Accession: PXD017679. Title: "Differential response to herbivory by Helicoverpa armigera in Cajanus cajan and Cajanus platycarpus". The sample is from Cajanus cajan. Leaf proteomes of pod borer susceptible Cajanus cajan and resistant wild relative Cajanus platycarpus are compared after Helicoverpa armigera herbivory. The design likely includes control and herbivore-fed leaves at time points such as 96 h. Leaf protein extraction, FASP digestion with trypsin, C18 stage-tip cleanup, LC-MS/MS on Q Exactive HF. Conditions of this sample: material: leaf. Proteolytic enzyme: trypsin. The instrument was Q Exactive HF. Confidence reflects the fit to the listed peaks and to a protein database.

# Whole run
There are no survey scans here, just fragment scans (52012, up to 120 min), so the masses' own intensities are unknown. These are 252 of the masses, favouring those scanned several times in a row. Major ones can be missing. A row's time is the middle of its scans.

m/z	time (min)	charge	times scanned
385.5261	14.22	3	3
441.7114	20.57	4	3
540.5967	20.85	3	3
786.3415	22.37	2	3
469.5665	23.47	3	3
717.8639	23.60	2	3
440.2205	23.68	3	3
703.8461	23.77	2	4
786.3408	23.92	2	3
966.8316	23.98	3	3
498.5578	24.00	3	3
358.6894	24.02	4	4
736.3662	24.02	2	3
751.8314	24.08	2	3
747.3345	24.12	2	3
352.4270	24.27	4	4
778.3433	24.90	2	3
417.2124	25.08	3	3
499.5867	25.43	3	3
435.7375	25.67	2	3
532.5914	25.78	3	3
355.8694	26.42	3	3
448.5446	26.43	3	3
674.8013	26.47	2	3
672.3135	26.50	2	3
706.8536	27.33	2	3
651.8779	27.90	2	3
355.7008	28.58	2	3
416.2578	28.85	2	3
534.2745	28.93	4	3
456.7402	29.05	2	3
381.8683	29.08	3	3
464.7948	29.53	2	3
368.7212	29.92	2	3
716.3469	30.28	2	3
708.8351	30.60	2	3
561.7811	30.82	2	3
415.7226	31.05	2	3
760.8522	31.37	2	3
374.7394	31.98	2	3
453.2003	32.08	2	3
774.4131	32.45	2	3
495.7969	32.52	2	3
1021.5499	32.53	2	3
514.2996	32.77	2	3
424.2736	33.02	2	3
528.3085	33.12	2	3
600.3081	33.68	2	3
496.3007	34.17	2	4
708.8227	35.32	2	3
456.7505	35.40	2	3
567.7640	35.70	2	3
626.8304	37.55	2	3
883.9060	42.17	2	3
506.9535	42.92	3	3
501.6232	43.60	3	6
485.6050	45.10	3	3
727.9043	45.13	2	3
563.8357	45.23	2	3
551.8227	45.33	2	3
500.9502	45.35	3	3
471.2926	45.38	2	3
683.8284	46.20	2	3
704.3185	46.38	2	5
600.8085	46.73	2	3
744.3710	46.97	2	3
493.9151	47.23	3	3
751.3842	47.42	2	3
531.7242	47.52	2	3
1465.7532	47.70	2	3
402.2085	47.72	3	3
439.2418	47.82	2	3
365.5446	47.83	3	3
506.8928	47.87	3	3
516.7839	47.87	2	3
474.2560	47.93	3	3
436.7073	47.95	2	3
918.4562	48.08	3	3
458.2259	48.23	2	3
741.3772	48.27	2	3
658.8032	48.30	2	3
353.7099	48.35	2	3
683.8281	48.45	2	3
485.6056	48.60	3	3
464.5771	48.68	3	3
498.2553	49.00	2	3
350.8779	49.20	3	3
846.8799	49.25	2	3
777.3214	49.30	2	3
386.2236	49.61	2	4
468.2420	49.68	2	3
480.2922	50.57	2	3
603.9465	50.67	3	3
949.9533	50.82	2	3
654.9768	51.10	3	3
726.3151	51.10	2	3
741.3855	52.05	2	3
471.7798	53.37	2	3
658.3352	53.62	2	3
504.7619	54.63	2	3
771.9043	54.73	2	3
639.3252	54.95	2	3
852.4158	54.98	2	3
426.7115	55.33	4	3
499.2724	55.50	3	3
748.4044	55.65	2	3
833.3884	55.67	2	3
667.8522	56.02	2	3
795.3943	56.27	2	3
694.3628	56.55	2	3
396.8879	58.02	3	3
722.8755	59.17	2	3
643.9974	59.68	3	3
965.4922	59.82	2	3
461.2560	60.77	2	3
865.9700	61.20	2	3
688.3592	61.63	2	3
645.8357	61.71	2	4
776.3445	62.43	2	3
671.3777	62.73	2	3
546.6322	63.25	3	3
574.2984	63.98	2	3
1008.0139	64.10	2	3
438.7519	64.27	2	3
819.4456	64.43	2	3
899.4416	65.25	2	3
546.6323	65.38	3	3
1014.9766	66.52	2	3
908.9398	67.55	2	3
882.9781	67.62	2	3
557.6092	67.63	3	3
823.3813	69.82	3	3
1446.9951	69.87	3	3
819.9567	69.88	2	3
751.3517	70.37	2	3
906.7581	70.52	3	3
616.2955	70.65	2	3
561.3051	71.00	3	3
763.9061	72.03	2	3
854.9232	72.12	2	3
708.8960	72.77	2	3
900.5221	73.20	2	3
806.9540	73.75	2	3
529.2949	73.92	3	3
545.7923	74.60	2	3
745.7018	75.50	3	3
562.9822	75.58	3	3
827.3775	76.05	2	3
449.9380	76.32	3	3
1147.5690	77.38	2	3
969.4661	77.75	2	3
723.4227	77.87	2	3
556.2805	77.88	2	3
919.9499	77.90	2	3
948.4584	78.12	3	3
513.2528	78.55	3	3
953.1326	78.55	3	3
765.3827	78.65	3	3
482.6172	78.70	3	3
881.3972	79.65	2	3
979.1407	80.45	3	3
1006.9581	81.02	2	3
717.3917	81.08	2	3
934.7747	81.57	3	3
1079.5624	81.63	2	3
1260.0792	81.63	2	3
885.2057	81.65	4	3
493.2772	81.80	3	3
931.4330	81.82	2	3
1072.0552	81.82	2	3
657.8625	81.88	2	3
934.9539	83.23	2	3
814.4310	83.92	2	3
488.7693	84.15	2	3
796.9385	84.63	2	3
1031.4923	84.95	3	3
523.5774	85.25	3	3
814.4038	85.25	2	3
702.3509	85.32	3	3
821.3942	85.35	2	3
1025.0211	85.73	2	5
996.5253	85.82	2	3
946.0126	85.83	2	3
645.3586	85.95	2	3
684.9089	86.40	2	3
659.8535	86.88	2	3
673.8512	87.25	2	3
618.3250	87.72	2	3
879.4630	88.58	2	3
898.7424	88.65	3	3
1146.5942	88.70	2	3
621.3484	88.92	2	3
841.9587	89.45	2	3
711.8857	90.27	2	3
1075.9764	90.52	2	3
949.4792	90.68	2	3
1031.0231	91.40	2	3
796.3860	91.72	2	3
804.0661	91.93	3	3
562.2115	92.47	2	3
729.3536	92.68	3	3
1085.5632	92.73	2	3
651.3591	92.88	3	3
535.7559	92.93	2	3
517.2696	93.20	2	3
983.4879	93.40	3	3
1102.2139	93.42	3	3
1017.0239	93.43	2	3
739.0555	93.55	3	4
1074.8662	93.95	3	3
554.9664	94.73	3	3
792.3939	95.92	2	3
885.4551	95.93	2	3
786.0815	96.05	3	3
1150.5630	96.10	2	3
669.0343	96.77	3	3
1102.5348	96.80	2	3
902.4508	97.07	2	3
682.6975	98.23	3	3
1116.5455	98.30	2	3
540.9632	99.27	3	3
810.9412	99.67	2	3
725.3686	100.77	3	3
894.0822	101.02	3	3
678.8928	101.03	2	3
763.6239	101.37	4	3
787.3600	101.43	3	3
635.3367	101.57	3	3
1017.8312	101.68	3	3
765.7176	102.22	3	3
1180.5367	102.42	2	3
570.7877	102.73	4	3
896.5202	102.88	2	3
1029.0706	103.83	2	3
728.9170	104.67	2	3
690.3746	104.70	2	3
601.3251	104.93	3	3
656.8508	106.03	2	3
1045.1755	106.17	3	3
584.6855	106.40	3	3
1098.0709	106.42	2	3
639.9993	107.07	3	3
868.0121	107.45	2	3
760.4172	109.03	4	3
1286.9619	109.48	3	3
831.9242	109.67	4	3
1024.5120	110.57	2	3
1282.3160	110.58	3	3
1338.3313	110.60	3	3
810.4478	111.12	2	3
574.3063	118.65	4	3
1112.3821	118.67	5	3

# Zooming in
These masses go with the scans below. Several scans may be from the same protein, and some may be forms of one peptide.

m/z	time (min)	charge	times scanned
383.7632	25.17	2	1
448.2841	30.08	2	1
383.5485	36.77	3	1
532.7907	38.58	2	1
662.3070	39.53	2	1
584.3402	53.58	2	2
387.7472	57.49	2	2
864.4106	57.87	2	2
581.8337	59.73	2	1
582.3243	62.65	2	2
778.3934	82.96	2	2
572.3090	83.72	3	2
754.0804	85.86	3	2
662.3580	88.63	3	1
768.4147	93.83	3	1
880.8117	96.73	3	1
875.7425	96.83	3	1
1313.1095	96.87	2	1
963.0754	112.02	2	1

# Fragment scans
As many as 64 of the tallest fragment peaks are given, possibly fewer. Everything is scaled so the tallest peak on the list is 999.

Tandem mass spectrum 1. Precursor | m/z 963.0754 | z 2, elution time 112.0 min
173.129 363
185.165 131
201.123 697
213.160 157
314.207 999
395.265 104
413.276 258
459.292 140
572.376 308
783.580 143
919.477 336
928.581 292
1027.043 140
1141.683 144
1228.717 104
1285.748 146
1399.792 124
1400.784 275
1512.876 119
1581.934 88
Fragment annotation: 459.292 [y4], 572.376 [y5 +I], 928.581 [y9], 1141.683 [y12 +GGV], 1228.717 [y13 +S], 1285.748 [y14 +G], 1399.792 [y15 +N], 1512.876 [y16 +L], 201.123 [b2 +SI], 314.207 [b3 +L], 413.276 [b4 +V], 395.265 [b4-H2O], 173.129 [a2], 185.165 [internal-LV-CO], 213.160 [internal-LV]
Suggested sequence: SILVLNGSGGVGSLVIQLAK
Posterior probability: 99%

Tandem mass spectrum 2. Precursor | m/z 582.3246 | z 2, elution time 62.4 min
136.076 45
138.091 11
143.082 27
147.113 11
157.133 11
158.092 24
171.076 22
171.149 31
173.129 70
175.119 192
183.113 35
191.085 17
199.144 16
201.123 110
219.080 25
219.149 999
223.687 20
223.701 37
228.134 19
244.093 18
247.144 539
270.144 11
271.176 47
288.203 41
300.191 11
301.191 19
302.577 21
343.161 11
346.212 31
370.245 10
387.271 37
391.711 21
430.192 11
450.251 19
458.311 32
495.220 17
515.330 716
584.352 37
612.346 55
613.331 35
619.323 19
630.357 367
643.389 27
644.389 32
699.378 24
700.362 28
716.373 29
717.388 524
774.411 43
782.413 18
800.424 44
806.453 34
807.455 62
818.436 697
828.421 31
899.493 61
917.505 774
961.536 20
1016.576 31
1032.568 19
Fragment annotation: 175.119 [y1 +R], 288.203 [y2 +L], 387.271 [y3 +V], 458.311 [y4 +A], 515.330 [y5 +G], 630.357 [y6 +N[Deamidated]], 717.388 [y7 +S], 818.436 [y8 +T], 917.505 [y9 +V], 1016.576 [y10 +V], 247.144 [b2 +FV], 346.212 [b3 +V], 158.092 [y1-NH3], 271.176 [y2-NH3], 370.245 [y3-NH3], 613.331 [y6-NH3], 699.378 [y7-H2O], 700.362 [y7-NH3], 800.424 [y8-H2O], 899.493 [y9-H2O], 450.251 [y9-H2O^2], 219.149 [a2], 171.149 [internal-VV-CO], 173.129 [internal-VT-CO], 183.113 [internal-VT-H2O], 199.144 [internal-VV], 201.123 [internal-VT], 228.134 [internal-GAV], 244.093 [internal-N[Deamidated]GA], 300.191 [internal-VVT], 343.161 [internal-N[Deamidated]GAV]
Suggested sequence: FVVTSN[Deamidated]GAVLR
Posterior probability: 99%

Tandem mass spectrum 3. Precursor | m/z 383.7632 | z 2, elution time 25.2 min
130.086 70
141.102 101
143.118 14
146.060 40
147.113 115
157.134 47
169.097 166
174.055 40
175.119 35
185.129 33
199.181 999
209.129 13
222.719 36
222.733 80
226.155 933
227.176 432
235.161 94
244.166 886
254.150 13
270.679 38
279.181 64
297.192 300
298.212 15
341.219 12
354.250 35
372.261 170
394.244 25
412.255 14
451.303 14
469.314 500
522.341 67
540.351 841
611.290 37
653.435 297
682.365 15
Fragment annotation: 147.113 [y1 +K], 244.166 [y2 +P], 372.261 [y3 +K], 469.314 [y4 +P], 235.161 [y4^2], 540.351 [y5 +A], 270.679 [y5^2], 653.435 [y6 +L], 227.176 [b2 +LL], 298.212 [b3 +A], 130.086 [y1-NH3], 226.155 [y2-H2O], 354.250 [y3-H2O], 451.303 [y4-H2O], 199.181 [a2], 141.102 [internal-AP-CO], 157.134 [internal-LA-CO], 169.097 [internal-AP], 185.129 [internal-LA], 297.192 [internal-APK], 394.244 [internal-APKP]
Suggested sequence: LLAPKPK
Posterior probability: 99%

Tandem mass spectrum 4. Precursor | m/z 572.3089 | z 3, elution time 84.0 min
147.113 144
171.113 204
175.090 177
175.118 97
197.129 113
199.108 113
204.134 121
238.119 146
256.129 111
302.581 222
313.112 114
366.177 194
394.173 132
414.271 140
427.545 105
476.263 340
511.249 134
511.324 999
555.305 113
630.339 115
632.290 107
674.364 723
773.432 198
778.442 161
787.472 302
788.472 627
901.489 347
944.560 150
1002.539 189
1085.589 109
Fragment annotation: 175.118 [y1 +R], 476.263 [y4 +PGF], 674.364 [y6 +TP], 773.432 [y7 +V], 901.489 [y9 +GA], 1002.539 [y10 +T], 313.112 [b4-H2O], 511.249 [b6-H2O]
Suggested sequence: EGGSVVALTGAVTPPGFR
Posterior probability: 90%

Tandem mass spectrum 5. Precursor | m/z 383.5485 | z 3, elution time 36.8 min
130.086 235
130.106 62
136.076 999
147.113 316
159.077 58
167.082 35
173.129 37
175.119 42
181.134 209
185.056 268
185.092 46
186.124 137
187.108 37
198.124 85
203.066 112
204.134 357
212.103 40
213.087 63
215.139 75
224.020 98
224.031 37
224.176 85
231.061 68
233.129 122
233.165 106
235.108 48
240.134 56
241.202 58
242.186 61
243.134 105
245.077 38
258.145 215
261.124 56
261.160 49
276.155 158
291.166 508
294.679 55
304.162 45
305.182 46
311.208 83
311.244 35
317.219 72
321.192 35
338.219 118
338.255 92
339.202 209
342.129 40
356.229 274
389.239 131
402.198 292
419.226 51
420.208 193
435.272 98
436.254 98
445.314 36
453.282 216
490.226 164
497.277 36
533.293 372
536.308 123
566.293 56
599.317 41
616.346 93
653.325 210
Fragment annotation: 147.113 [y1 +K], 204.134 [y2 +G], 291.166 [y3 +S], 420.208 [y4 +E], 533.293 [y5 +L], 242.186 [b2 +KL], 356.229 [b3 +N], 453.282 [b4 +P], 616.346 [b5 +Y], 130.086 [y1-NH3], 186.124 [y2-H2O], 187.108 [y2-NH3], 402.198 [y4-H2O], 258.145 [y5-H2O^2], 224.176 [b2-H2O], 338.219 [b3-H2O], 339.202 [b3-NH3], 435.272 [b4-H2O], 436.254 [b4-NH3], 599.317 [b5-NH3], 212.103 [internal-NP], 215.139 [internal-LE-CO], 233.129 [internal-PY-CO], 243.134 [internal-LE], 261.124 [internal-PY], 136.076 [Imm-Y]
Suggested sequence: KLNPYLESGK
Posterior probability: 99%

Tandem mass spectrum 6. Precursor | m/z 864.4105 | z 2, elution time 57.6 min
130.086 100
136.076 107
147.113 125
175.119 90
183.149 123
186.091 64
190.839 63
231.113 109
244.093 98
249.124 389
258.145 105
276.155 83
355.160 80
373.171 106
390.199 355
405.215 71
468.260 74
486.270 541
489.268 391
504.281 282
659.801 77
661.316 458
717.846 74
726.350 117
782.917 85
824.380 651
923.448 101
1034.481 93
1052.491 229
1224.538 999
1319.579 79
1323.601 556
Fragment annotation: 147.113 [y1 +K], 276.155 [y2 +E], 390.199 [y3 +N], 489.268 [y4 +V], 661.316 [y6 +GD], 824.380 [y7 +Y], 923.448 [y8 +V], 1052.491 [y9 +E], 1224.538 [y11 +GD], 1323.601 [y12 +V], 726.350 [y13^2 +K], 405.215 [b3 +EFK], 504.281 [b4 +V], 130.086 [y1-NH3], 258.145 [y2-H2O], 373.171 [y3-NH3], 1034.481 [y9-H2O], 717.846 [y13-NH3^2], 486.270 [b4-H2O], 249.124 [a2], 244.093 [internal-NE], 136.076 [Imm-Y]
Suggested sequence: EFKVGDEVYGDVNEK
Posterior probability: 99%

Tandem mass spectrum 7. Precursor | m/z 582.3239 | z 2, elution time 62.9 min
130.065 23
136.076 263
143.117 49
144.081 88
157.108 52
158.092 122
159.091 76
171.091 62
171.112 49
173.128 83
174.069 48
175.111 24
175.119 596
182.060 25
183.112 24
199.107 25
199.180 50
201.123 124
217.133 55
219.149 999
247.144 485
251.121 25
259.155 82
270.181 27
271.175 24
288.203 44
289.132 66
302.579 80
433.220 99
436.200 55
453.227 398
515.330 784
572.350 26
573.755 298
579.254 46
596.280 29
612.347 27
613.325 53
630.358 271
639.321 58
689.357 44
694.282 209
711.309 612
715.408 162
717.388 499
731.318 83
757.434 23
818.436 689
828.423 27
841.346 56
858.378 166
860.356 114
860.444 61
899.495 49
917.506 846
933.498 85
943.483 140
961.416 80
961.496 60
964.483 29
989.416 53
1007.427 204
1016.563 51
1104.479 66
The same precursor as scan 2. Shared peaks include that scan's b2, y1, y2, y5, y6, y7, y8 and y9.
Fragment annotation: 175.119 [y1 +R], 288.203 [y2 +L], 515.330 [y5 +GAV], 630.358 [y6 +N[Deamidated]], 717.388 [y7 +S], 818.436 [y8 +T], 917.506 [y9 +V], 247.144 [b2 +FV], 157.108 [y1-H2O], 158.092 [y1-NH3], 271.175 [y2-NH3], 613.325 [y6-NH3], 899.495 [y9-H2O], 219.149 [a2], 143.117 [internal-AV-CO], 171.112 [internal-AV], 173.128 [internal-VT-CO], 183.112 [internal-VT-H2O], 201.123 [internal-VT]
Suggested sequence: FVVTSN[Deamidated]GAVLR
Posterior probability: 99%

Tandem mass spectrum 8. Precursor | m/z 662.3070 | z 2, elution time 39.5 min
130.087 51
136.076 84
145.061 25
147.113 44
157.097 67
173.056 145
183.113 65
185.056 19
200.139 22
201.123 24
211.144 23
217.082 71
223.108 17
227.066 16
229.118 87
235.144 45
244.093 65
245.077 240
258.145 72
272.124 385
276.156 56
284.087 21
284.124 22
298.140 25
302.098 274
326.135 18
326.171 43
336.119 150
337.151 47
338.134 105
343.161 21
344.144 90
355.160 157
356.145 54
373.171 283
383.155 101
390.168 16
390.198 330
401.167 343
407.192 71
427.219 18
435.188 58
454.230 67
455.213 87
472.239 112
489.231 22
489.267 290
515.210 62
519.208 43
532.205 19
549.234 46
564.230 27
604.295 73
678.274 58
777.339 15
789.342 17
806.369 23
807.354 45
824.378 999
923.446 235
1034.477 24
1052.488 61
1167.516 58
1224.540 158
Against scan 6, the neutral mass is about 404.21 Da lighter. Shared peaks include scan 6's y1, y2, y3, y4, y7, y8, y9 and y11.
Fragment annotation: 147.113 [y1 +K], 276.156 [y2 +E], 390.198 [y3 +N], 489.267 [y4 +V], 604.295 [y5 +D], 824.378 [y7 +YG], 923.446 [y8 +V], 1052.488 [y9 +E], 1167.516 [y10 +D], 1224.540 [y11 +G], 157.097 [b2 +VG], 272.124 [b3 +D], 401.167 [b4 +E], 130.087 [y1-NH3], 258.145 [y2-H2O], 373.171 [y3-NH3], 472.239 [y4-NH3], 806.369 [y7-H2O], 807.354 [y7-NH3], 1034.477 [y9-H2O], 383.155 [b4-H2O], 145.061 [internal-GD-CO], 173.056 [internal-GD], 201.123 [internal-EV-CO], 217.082 [internal-DE-CO], 227.066 [internal-DE-H2O], 229.118 [internal-EV], 244.093 [internal-NE], 245.077 [internal-DE], 284.087 [internal-GDE-H2O], 302.098 [internal-GDE], 326.135 [internal-DEV-H2O], 336.119 [internal-YGD], 343.161 [internal-VNE], 344.144 [internal-DEV], 435.188 [internal-VYGD], 136.076 [Imm-Y]
Suggested sequence: VGDEVYGDVNEK
Posterior probability: 99%

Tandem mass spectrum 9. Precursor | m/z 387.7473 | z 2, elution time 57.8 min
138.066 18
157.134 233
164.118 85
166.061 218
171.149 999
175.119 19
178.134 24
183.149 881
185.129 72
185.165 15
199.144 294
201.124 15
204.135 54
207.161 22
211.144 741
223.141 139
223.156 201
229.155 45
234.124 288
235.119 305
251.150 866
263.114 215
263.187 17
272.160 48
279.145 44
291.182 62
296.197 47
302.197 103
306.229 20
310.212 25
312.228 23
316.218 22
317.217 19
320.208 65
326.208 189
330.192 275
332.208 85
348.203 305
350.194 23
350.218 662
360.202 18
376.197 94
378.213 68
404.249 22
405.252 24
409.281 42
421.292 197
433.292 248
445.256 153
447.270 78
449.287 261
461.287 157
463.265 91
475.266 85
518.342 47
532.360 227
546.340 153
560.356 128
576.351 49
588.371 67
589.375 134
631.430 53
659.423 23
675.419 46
Fragment annotation: 229.155 [y2 +IP], 326.208 [y3 +P], 463.265 [y4 +H], 576.351 [y5 +I], 675.419 [y6 +V], 199.144 [b2 +VV], 312.228 [b3 +I], 449.287 [b4 +H], 546.340 [b5 +P], 659.423 [b6 +I], 211.144 [y2-H2O], 445.256 [y4-H2O], 171.149 [a2], 421.292 [a4], 518.342 [a5], 631.430 [a6], 348.203 [internal-IHP], 350.218 [internal-VIH], 447.270 [internal-VIHP], 461.287 [internal-IHPI]
Suggested sequence: VVIHPIP
Posterior probability: 99%

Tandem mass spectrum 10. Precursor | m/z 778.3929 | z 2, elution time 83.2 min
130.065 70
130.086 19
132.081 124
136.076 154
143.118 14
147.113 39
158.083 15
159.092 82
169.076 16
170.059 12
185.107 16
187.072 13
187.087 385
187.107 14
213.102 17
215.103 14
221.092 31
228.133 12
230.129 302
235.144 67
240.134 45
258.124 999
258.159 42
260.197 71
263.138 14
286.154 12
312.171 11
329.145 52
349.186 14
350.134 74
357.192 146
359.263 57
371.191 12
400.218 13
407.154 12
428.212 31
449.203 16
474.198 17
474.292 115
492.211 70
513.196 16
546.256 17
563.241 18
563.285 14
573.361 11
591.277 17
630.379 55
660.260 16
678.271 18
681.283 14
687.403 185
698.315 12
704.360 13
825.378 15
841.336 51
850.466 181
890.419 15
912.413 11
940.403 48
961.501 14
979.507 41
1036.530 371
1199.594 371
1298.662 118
Fragment annotation: 147.113 [y1 +K], 260.197 [y2 +L], 359.263 [y3 +V], 474.292 [y4 +D], 573.361 [y5 +V], 630.379 [y6 +G], 687.403 [y7 +G], 850.466 [y8 +Y], 979.507 [y9 +E], 1036.530 [y10 +G], 1199.594 [y11 +Y], 1298.662 [y12 +V], 258.124 [b2 +AW], 357.192 [b3 +V], 130.086 [y1-NH3], 961.501 [y9-H2O], 230.129 [a2], 187.072 [internal-GE], 187.107 [internal-VD-CO], 215.103 [internal-VD], 221.092 [internal-YG], 235.144 [internal-VY-CO], 258.159 [internal-WV-CO], 263.138 [internal-VY], 286.154 [internal-WV], 329.145 [internal-GGVD], 350.134 [internal-YGE], 371.191 [internal-GVDV], 407.154 [internal-GEYG], 449.203 [internal-VYGE], 513.196 [internal-YGEY], 136.076 [Imm-Y], 159.092 [Imm-W]
Suggested sequence: AWVYGEYGGVDVLK
Posterior probability: 99%

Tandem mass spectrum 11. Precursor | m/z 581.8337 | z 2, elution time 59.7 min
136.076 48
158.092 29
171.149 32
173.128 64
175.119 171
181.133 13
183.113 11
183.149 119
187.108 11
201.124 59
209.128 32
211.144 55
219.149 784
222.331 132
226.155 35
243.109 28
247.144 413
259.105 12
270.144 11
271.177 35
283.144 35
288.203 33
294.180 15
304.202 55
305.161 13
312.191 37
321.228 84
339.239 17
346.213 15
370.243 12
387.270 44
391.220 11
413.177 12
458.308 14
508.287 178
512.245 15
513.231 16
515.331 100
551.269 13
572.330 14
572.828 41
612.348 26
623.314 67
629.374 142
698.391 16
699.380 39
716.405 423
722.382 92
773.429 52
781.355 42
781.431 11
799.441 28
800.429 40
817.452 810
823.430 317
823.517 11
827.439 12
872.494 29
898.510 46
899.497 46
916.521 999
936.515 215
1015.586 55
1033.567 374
Compared with scan 7, this peptide measures about 0.98 Da lighter. The peaks in common include scan 7's b2, y1, y2 and y5. Shifted by that mass: scan 7's y6 to 629.374, y7 to 716.405, y8 to 817.452, y9 to 916.521.
Fragment annotation: 175.119 [y1 +R], 288.203 [y2 +L], 387.270 [y3 +V], 458.308 [y4 +A], 515.331 [y5 +G], 629.374 [y6 +N], 716.405 [y7 +S], 817.452 [y8 +T], 916.521 [y9 +V], 1015.586 [y10 +V], 247.144 [b2 +FV], 346.213 [b3 +V], 158.092 [y1-NH3], 271.177 [y2-NH3], 370.243 [y3-NH3], 612.348 [y6-NH3], 698.391 [y7-H2O], 699.380 [y7-NH3], 799.441 [y8-H2O], 800.429 [y8-NH3], 898.510 [y9-H2O], 899.497 [y9-NH3], 219.149 [a2], 572.828 [precursor-H2O^2], 173.128 [internal-VT-CO], 183.113 [internal-VT-H2O], 201.124 [internal-VT], 243.109 [internal-NGA], 259.105 [internal-SNG]
Suggested sequence: FVVTSNGAVLR
Posterior probability: 99%

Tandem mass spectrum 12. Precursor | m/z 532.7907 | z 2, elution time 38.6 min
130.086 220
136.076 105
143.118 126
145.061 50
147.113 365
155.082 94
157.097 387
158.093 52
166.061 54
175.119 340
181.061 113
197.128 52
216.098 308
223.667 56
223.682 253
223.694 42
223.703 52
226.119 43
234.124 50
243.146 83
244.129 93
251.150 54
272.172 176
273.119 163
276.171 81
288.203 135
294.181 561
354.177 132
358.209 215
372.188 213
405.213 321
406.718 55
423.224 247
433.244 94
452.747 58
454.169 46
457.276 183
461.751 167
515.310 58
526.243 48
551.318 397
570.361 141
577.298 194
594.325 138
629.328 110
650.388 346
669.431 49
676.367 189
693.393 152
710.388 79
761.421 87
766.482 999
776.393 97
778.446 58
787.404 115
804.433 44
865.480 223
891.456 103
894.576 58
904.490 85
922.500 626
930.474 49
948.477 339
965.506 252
Fragment annotation: 147.113 [y1 +K], 294.181 [y2 +F], 423.224 [y3 +E], 551.318 [y4 +K], 650.388 [y5 +V], 778.446 [y6 +Q], 865.480 [y7 +S], 433.244 [y7^2], 922.500 [y8 +G], 461.751 [y8^2], 130.086 [y1-NH3], 276.171 [y2-H2O], 405.213 [y3-H2O], 761.421 [y6-NH3], 904.490 [y8-H2O], 452.747 [y8-H2O^2], 273.119 [internal-GSQ], 372.188 [internal-GSQV]
Suggested sequence: [Carbamyl]-VGSQVKEFK
Posterior probability: 50%
Other candidates: VGSQVK[Carbamyl]EFK - 40%

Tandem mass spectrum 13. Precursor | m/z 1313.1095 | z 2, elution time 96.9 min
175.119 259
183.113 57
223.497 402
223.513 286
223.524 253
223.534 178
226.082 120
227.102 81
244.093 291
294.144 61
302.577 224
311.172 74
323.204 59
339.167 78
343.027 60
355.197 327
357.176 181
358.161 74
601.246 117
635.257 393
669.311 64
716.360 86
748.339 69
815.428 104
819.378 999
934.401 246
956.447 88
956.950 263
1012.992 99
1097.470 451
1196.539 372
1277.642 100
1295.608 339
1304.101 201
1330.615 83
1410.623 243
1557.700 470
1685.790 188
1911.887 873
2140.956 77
Fragment annotation: 175.119 [y1 +R], 635.257 [y5], 748.339 [y6 +I], 819.378 [y7 +A], 934.401 [y8 +D], 1097.470 [y9 +Y], 1196.539 [y10 +V], 1295.608 [y11 +V], 1410.623 [y12 +D], 1557.700 [y13 +F], 1685.790 [y14 +K], 1911.887 [y16 +PE], 956.447 [y16^2], 1012.992 [y17^2 +L], 244.093 [b2 +EN], 357.176 [b3 +I], 601.246 [b5 +ED], 1330.615 [b11], 226.082 [b2-H2O], 339.167 [b3-H2O], 1304.101 [precursor-H2O^2], 227.102 [internal-PE], 355.197 [internal-PEK], 358.161 [internal-IED], 716.360 [internal-PEKFDV]
Suggested sequence: ENIEDLPEKFDVVYDAIGQC[Carbamidomethyl]DR
Posterior probability: 99%

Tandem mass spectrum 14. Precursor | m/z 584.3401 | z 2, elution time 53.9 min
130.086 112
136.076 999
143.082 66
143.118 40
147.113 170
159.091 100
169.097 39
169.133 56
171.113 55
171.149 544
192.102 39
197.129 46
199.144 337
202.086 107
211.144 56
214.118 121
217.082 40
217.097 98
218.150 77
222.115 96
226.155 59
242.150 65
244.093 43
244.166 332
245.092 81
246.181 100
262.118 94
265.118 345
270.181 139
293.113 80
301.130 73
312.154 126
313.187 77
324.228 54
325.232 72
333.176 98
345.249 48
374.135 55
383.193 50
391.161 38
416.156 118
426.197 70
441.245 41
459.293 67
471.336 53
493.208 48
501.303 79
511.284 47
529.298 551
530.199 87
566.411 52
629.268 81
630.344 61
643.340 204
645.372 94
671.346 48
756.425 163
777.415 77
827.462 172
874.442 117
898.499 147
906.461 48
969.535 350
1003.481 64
Fragment annotation: 147.113 [y1 +K], 218.150 [y2 +A], 333.176 [y3 +D], 529.298 [y5 +PV], 643.340 [y6 +N], 756.425 [y7 +L], 827.462 [y8 +A], 898.499 [y9 +A], 969.535 [y10 +A], 199.144 [b2 +VV], 270.181 [b3 +A], 130.086 [y1-NH3], 511.284 [y5-H2O], 171.149 [a2], 214.118 [internal-AAA], 242.150 [internal-VAA], 312.154 [internal-PVD], 313.187 [internal-VAAA], 383.193 [internal-PVDA], 426.197 [internal-NPVD]
Suggested sequence: VVAAALNPVDAK
Posterior probability: 99%
Probably co-isolated: YENDWNVVK (2+, m/z 583.78): 246.181 [y2], 293.113 [b2], 345.249 [y3], 459.293 [y4], 645.372 [y5], 874.442 [y7], 1003.481 [y8]

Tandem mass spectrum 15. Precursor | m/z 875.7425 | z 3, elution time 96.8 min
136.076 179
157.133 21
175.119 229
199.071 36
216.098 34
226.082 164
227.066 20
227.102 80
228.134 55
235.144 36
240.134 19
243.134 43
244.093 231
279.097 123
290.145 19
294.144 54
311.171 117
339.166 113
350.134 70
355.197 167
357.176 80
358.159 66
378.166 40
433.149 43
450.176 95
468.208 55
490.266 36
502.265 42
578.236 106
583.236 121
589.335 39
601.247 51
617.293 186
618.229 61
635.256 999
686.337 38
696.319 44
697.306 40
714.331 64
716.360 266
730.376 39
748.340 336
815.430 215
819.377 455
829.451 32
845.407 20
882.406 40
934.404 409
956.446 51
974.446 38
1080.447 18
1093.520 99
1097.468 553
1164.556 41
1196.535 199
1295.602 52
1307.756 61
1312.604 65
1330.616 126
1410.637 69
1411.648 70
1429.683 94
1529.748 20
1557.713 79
The same neutral mass as scan 13, at another charge and at about the same time. Recurring here: scan 13's y6, y7, y8, y9, y10, y11, y12 and y16^2.
Fragment annotation: 175.119 [y1 +R], 290.145 [y2 +D], 450.176 [y3 +C[Carbamidomethyl]], 578.236 [y4 +Q], 635.256 [y5 +G], 748.340 [y6 +I], 819.377 [y7 +A], 934.404 [y8 +D], 1097.468 [y9 +Y], 1196.535 [y10 +V], 1295.602 [y11 +V], 1410.637 [y12 +D], 956.446 [y16^2], 244.093 [b2 +EN], 357.176 [b3 +I], 601.247 [b5 +ED], 714.331 [b6 +L], 1330.616 [b11], 1429.683 [b12 +V], 433.149 [y3-NH3], 618.229 [y5-NH3], 1080.447 [y9-NH3], 226.082 [b2-H2O], 227.066 [b2-NH3], 339.166 [b3-H2O], 468.208 [b4-H2O], 583.236 [b5-H2O], 696.319 [b6-H2O], 697.306 [b6-NH3], 1312.604 [b11-H2O], 216.098 [a2], 686.337 [a6], 227.102 [internal-PE], 228.134 [internal-NI], 243.134 [internal-IE], 279.097 [internal-YD], 350.134 [internal-YDA], 355.197 [internal-PEK], 358.159 [internal-IED], 378.166 [internal-VYD], 490.266 [internal-KFDV], 502.265 [internal-PEKF], 617.293 [internal-PEKFD], 716.360 [internal-PEKFDV], 136.076 [Imm-Y], 1411.648 [y12 M+1]
Suggested sequence: ENIEDLPEKFDVVYDAIGQC[Carbamidomethyl]DR
Posterior probability: 99%

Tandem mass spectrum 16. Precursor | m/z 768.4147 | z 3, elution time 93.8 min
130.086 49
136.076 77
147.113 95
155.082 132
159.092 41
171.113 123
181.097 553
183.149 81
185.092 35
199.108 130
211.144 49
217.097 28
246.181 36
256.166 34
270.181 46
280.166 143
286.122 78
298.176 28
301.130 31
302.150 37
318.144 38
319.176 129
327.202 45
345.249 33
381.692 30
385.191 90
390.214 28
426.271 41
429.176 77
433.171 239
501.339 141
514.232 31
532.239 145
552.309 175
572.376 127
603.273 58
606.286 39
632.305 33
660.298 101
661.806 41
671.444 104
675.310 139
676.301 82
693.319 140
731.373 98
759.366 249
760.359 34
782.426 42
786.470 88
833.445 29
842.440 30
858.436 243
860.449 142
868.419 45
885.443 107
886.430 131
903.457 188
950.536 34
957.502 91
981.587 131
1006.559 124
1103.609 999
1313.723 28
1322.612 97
Fragment annotation: 147.113 [y1 +K], 246.181 [y2 +V], 345.249 [y3 +V], 501.339 [y5 +GV], 572.376 [y6 +A], 671.444 [y7 +V], 786.470 [y8 +D], 1006.559 [y10 +GY], 1103.609 [y11 +P], 552.309 [y11^2], 319.176 [b2 +FK[Carbamyl]], 390.214 [b3 +A], 606.286 [b5 +TD], 693.319 [b6 +S], 903.457 [b8 +PL], 130.086 [y1-NH3], 302.150 [b2-NH3], 675.310 [b6-H2O], 885.443 [b8-H2O], 886.430 [b8-NH3], 155.082 [internal-PG], 171.113 [internal-VA], 181.097 [internal-PT-H2O], 183.149 [internal-PL-CO], 185.092 [internal-SP], 199.108 [internal-PT], 211.144 [internal-PL], 256.166 [internal-GVV], 280.166 [internal-SPL-H2O], 298.176 [internal-SPL], 318.144 [internal-PGY], 327.202 [internal-VAGV], 433.171 [internal-PGYD], 532.239 [internal-PGYDV], 603.273 [internal-PGYDVA], 136.076 [Imm-Y]
Suggested sequence: FK[Carbamyl]ATDSPLPTVPGYDVAGVVVK
Posterior probability: 55%
Other candidates: [Carbamyl]-FKATDSPLPTVPGYDVAGVVVK - 35%

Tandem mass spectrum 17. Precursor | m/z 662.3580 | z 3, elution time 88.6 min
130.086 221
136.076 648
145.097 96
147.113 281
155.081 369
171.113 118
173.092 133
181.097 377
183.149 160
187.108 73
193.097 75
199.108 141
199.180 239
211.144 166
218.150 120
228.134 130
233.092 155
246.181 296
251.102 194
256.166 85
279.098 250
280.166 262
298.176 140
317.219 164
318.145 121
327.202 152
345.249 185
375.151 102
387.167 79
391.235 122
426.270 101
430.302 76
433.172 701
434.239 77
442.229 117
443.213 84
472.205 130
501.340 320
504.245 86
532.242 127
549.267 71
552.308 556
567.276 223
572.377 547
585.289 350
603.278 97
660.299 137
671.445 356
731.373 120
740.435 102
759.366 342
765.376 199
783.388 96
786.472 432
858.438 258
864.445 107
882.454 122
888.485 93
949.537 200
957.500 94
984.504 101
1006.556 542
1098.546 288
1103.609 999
Fragment annotation: 147.113 [y1 +K], 246.181 [y2 +V], 345.249 [y3 +V], 501.340 [y5 +GV], 572.377 [y6 +A], 671.445 [y7 +V], 786.472 [y8 +D], 949.537 [y9 +Y], 1006.556 [y10 +G], 1103.609 [y11 +P], 552.308 [y11^2], 173.092 [b2 +AT], 375.151 [b4 +DS], 472.205 [b5 +P], 585.289 [b6 +L], 783.388 [b8 +PT], 882.454 [b9 +V], 130.086 [y1-NH3], 155.081 [b2-H2O], 567.276 [b6-H2O], 765.376 [b8-H2O], 864.445 [b9-H2O], 145.097 [a2], 171.113 [internal-VA], 181.097 [internal-PT-H2O], 183.149 [internal-PL-CO], 199.108 [internal-PT], 211.144 [internal-PL], 228.134 [internal-VAG], 251.102 [internal-YD-CO], 256.166 [internal-GVV], 279.098 [internal-YD], 280.166 [internal-SPL-H2O], 298.176 [internal-SPL], 318.145 [internal-PGY], 327.202 [internal-VAGV], 433.172 [internal-PGYD], 532.242 [internal-PGYDV], 603.278 [internal-PGYDVA], 136.076 [Imm-Y]
Suggested sequence: ATDSPLPTVPGYDVAGVVVK
Posterior probability: 99%

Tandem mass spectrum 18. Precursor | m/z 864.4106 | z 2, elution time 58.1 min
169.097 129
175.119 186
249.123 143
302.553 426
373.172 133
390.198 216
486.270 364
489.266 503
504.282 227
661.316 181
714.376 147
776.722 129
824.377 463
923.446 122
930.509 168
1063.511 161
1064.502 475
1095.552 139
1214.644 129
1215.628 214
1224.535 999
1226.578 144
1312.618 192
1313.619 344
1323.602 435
The same precursor as scan 6. The peaks in common include scan 6's b4, y3, y4, y6, y7, y8, y11 and y12.
Fragment annotation: 390.198 [y3 +NEK], 489.266 [y4 +V], 661.316 [y6 +GD], 824.377 [y7 +Y], 923.446 [y8 +V], 1224.535 [y11 +GDE], 1323.602 [y12 +V], 504.282 [b4], 373.172 [y3-NH3], 486.270 [b4-H2O], 249.123 [a2]
Suggested sequence: EFKVGDEVYGDVNEK
Posterior probability: 99%

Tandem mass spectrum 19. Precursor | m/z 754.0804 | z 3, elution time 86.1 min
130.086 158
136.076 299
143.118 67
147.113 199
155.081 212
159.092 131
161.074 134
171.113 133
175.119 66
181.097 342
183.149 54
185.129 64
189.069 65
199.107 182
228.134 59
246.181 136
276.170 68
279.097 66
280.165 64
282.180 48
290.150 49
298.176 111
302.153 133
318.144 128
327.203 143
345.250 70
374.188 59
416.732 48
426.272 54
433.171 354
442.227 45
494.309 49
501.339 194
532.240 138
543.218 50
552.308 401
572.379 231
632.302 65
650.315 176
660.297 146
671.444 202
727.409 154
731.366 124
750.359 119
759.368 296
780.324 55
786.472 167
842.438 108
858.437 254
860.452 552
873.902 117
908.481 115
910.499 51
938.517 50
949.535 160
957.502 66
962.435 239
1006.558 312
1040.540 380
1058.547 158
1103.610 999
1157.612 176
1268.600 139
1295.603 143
Relative to scan 17, the neutral mass is about 275.17 Da heavier. Recurring here: scan 17's y5, y6, y7, y8, y9, y10, y11 and y11^2. Moved by the same mass: scan 17's b4 to 650.315 (b6 here), b6 to 860.452 (b8 here), b8 to 1058.547 (b10 here), b9 to 1157.612 (b11 here).
Fragment annotation: 147.113 [y1 +K], 246.181 [y2 +V], 345.250 [y3 +V], 501.339 [y5 +GV], 572.379 [y6 +A], 671.444 [y7 +V], 786.472 [y8 +D], 949.535 [y9 +Y], 1006.558 [y10 +G], 1103.610 [y11 +P], 552.308 [y11^2], 276.170 [b2 +FK], 650.315 [b6], 374.188 [b7^2 +P], 860.452 [b8 +L], 957.502 [b9 +P], 1058.547 [b10 +T], 1157.612 [b11 +V], 130.086 [y1-NH3], 632.302 [b6-H2O], 842.438 [b8-H2O], 1040.540 [b10-H2O], 143.118 [internal-VA-CO], 155.081 [internal-PG], 171.113 [internal-VA], 181.097 [internal-PT-H2O], 199.107 [internal-PT], 228.134 [internal-VAG], 279.097 [internal-YD], 280.165 [internal-SPL-H2O], 298.176 [internal-SPL], 318.144 [internal-PGY], 327.203 [internal-VAGV], 433.171 [internal-PGYD], 532.240 [internal-PGYDV], 136.076 [Imm-Y]
Suggested sequence: FKATDSPLPTVPGYDVAGVVVK
Posterior probability: 99%

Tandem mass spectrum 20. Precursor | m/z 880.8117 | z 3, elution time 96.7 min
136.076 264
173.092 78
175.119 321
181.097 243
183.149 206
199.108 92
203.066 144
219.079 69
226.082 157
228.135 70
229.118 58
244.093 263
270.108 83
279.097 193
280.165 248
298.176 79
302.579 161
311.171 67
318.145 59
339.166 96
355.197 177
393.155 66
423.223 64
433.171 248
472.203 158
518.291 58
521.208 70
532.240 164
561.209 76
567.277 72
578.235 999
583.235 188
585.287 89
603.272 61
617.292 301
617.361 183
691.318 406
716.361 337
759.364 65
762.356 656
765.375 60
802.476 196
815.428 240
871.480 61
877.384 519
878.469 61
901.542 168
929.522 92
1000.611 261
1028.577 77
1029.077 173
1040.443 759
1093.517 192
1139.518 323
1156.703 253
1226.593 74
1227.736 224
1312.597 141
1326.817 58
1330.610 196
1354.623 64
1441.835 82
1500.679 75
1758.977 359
Against scan 17, the neutral mass is about 655.36 Da heavier. The peaks in common include that scan's b2, b5 and b6. Moved by the same mass: scan 17's y1 to 802.476 (y7 here), y2 to 901.542 (y8 here), y3 to 1000.611 (y9 here), y5 to 1156.703 (y11 here), y6 to 1227.736 (y12 here).
Fragment annotation: 518.291 [y5], 617.361 [y6 +V], 802.476 [y7 +K[Carbamidomethyl]], 901.542 [y8 +V], 1000.611 [y9 +V], 1156.703 [y11 +GV], 1227.736 [y12 +A], 1326.817 [y13 +V], 1441.835 [y14 +D], 1758.977 [y17 +PGY], 929.522 [y18^2 +V], 1028.577 [y20^2 +PT], 173.092 [b2 +AT], 472.203 [b5 +DSP], 585.287 [b6 +L], 871.480 [y17-NH3^2], 270.108 [b3-H2O], 567.277 [b6-H2O], 765.375 [b8-H2O], 228.135 [internal-VAG], 280.165 [internal-SPL-H2O], 298.176 [internal-SPL], 318.145 [internal-PGY], 355.197 [internal-TVPG], 433.171 [internal-PGYD], 532.240 [internal-PGYDV], 603.272 [internal-PGYDVA], 136.076 [Imm-Y], 1029.077 [y20^2 M+1]
Suggested sequence: ATDSPLPTVPGYDVAGVVVK[Carbamidomethyl]VGSQVK
Posterior probability: 90%

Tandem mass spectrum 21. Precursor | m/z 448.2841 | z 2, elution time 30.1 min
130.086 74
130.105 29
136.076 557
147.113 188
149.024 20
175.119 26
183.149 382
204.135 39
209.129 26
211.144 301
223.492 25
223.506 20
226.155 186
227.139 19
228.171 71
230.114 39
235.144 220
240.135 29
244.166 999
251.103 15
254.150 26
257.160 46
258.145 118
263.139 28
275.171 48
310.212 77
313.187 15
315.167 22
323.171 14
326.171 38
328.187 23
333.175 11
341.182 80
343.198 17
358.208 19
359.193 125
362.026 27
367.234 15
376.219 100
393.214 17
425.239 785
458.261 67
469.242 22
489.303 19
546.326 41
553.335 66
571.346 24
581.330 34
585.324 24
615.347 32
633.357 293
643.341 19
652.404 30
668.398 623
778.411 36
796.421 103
Fragment annotation: 147.113 [y1 +K], 244.166 [y2 +P], 359.193 [y3 +D], 458.261 [y4 +V], 571.346 [y5 +I], 668.398 [y6 +P], 228.171 [b2 +VK], 652.404 [b6], 130.086 [y1-NH3], 226.155 [y2-H2O], 227.139 [y2-NH3], 341.182 [y3-H2O], 553.335 [y5-H2O], 211.144 [b2-NH3], 310.212 [internal-PIV], 328.187 [internal-IVD], 425.239 [internal-PIVD]
Suggested sequence: VKPIVDPK
Posterior probability: 99%

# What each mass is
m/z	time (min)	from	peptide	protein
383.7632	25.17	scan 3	LLAPKPK	Enoyl reductase (ER) domain-containing protein (A0A151SJE7)
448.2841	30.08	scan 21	VKPIVDPK	Enoyl reductase (ER) domain-containing protein (A0A151SJE7)
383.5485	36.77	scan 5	KLNPYLESGK	Enoyl reductase (ER) domain-containing protein (A0A151SJE7)
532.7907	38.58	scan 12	[Carbamyl]-VGSQVKEFK (site uncertain)	Enoyl reductase (ER) domain-containing protein (A0A151SJE7)
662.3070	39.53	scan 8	VGDEVYGDVNEK	Enoyl reductase (ER) domain-containing protein (A0A151SJE7)
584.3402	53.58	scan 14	VVAAALNPVDAK	Enoyl reductase (ER) domain-containing protein (A0A151SJE7)
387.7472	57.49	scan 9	VVIHPIP	Enoyl reductase (ER) domain-containing protein (A0A151SJE7)
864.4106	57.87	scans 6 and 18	EFKVGDEVYGDVNEK	Enoyl reductase (ER) domain-containing protein (A0A151SJE7)
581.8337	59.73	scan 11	FVVTSNGAVLR	Enoyl reductase (ER) domain-containing protein (A0A151SJE7)
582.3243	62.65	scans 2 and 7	FVVTSN[Deamidated]GAVLR	Enoyl reductase (ER) domain-containing protein (A0A151SJE7)
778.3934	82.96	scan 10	AWVYGEYGGVDVLK	Enoyl reductase (ER) domain-containing protein (A0A151SJE7)
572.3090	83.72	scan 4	EGGSVVALTGAVTPPGFR	Enoyl reductase (ER) domain-containing protein (A0A151SJE7)
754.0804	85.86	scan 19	FKATDSPLPTVPGYDVAGVVVK	Enoyl reductase (ER) domain-containing protein (A0A151SJE7)
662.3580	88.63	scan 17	ATDSPLPTVPGYDVAGVVVK	Enoyl reductase (ER) domain-containing protein (A0A151SJE7)
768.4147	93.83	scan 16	FK[Carbamyl]ATDSPLPTVPGYDVAGVVVK (site uncertain)	Enoyl reductase (ER) domain-containing protein (A0A151SJE7)
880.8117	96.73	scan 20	ATDSPLPTVPGYDVAGVVVK[Carbamidomethyl]VGSQVK	Enoyl reductase (ER) domain-containing protein (A0A151SJE7)
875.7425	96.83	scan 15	ENIEDLPEKFDVVYDAIGQC[Carbamidomethyl]DR	Enoyl reductase (ER) domain-containing protein (A0A151SJE7)
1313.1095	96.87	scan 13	ENIEDLPEKFDVVYDAIGQC[Carbamidomethyl]DR	Enoyl reductase (ER) domain-containing protein (A0A151SJE7)
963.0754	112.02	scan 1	SILVLNGSGGVGSLVIQLAK	Enoyl reductase (ER) domain-containing protein (A0A151SJE7)

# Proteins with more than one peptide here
- Scans 1, 2, 3, 4, 5, 6, 7, 8, 9, 10, 11, 12, 13, 14, 15, 16, 17, 18, 19, 20 and 21: 16 peptides of Enoyl reductase (ER) domain-containing protein (KK1_001103, A0A151SJE7). These scans cover residues 3-16, 35-46, 52-94, 115-121, 152-171, 205-226, 233-279 and 303-309 of its 309 residues.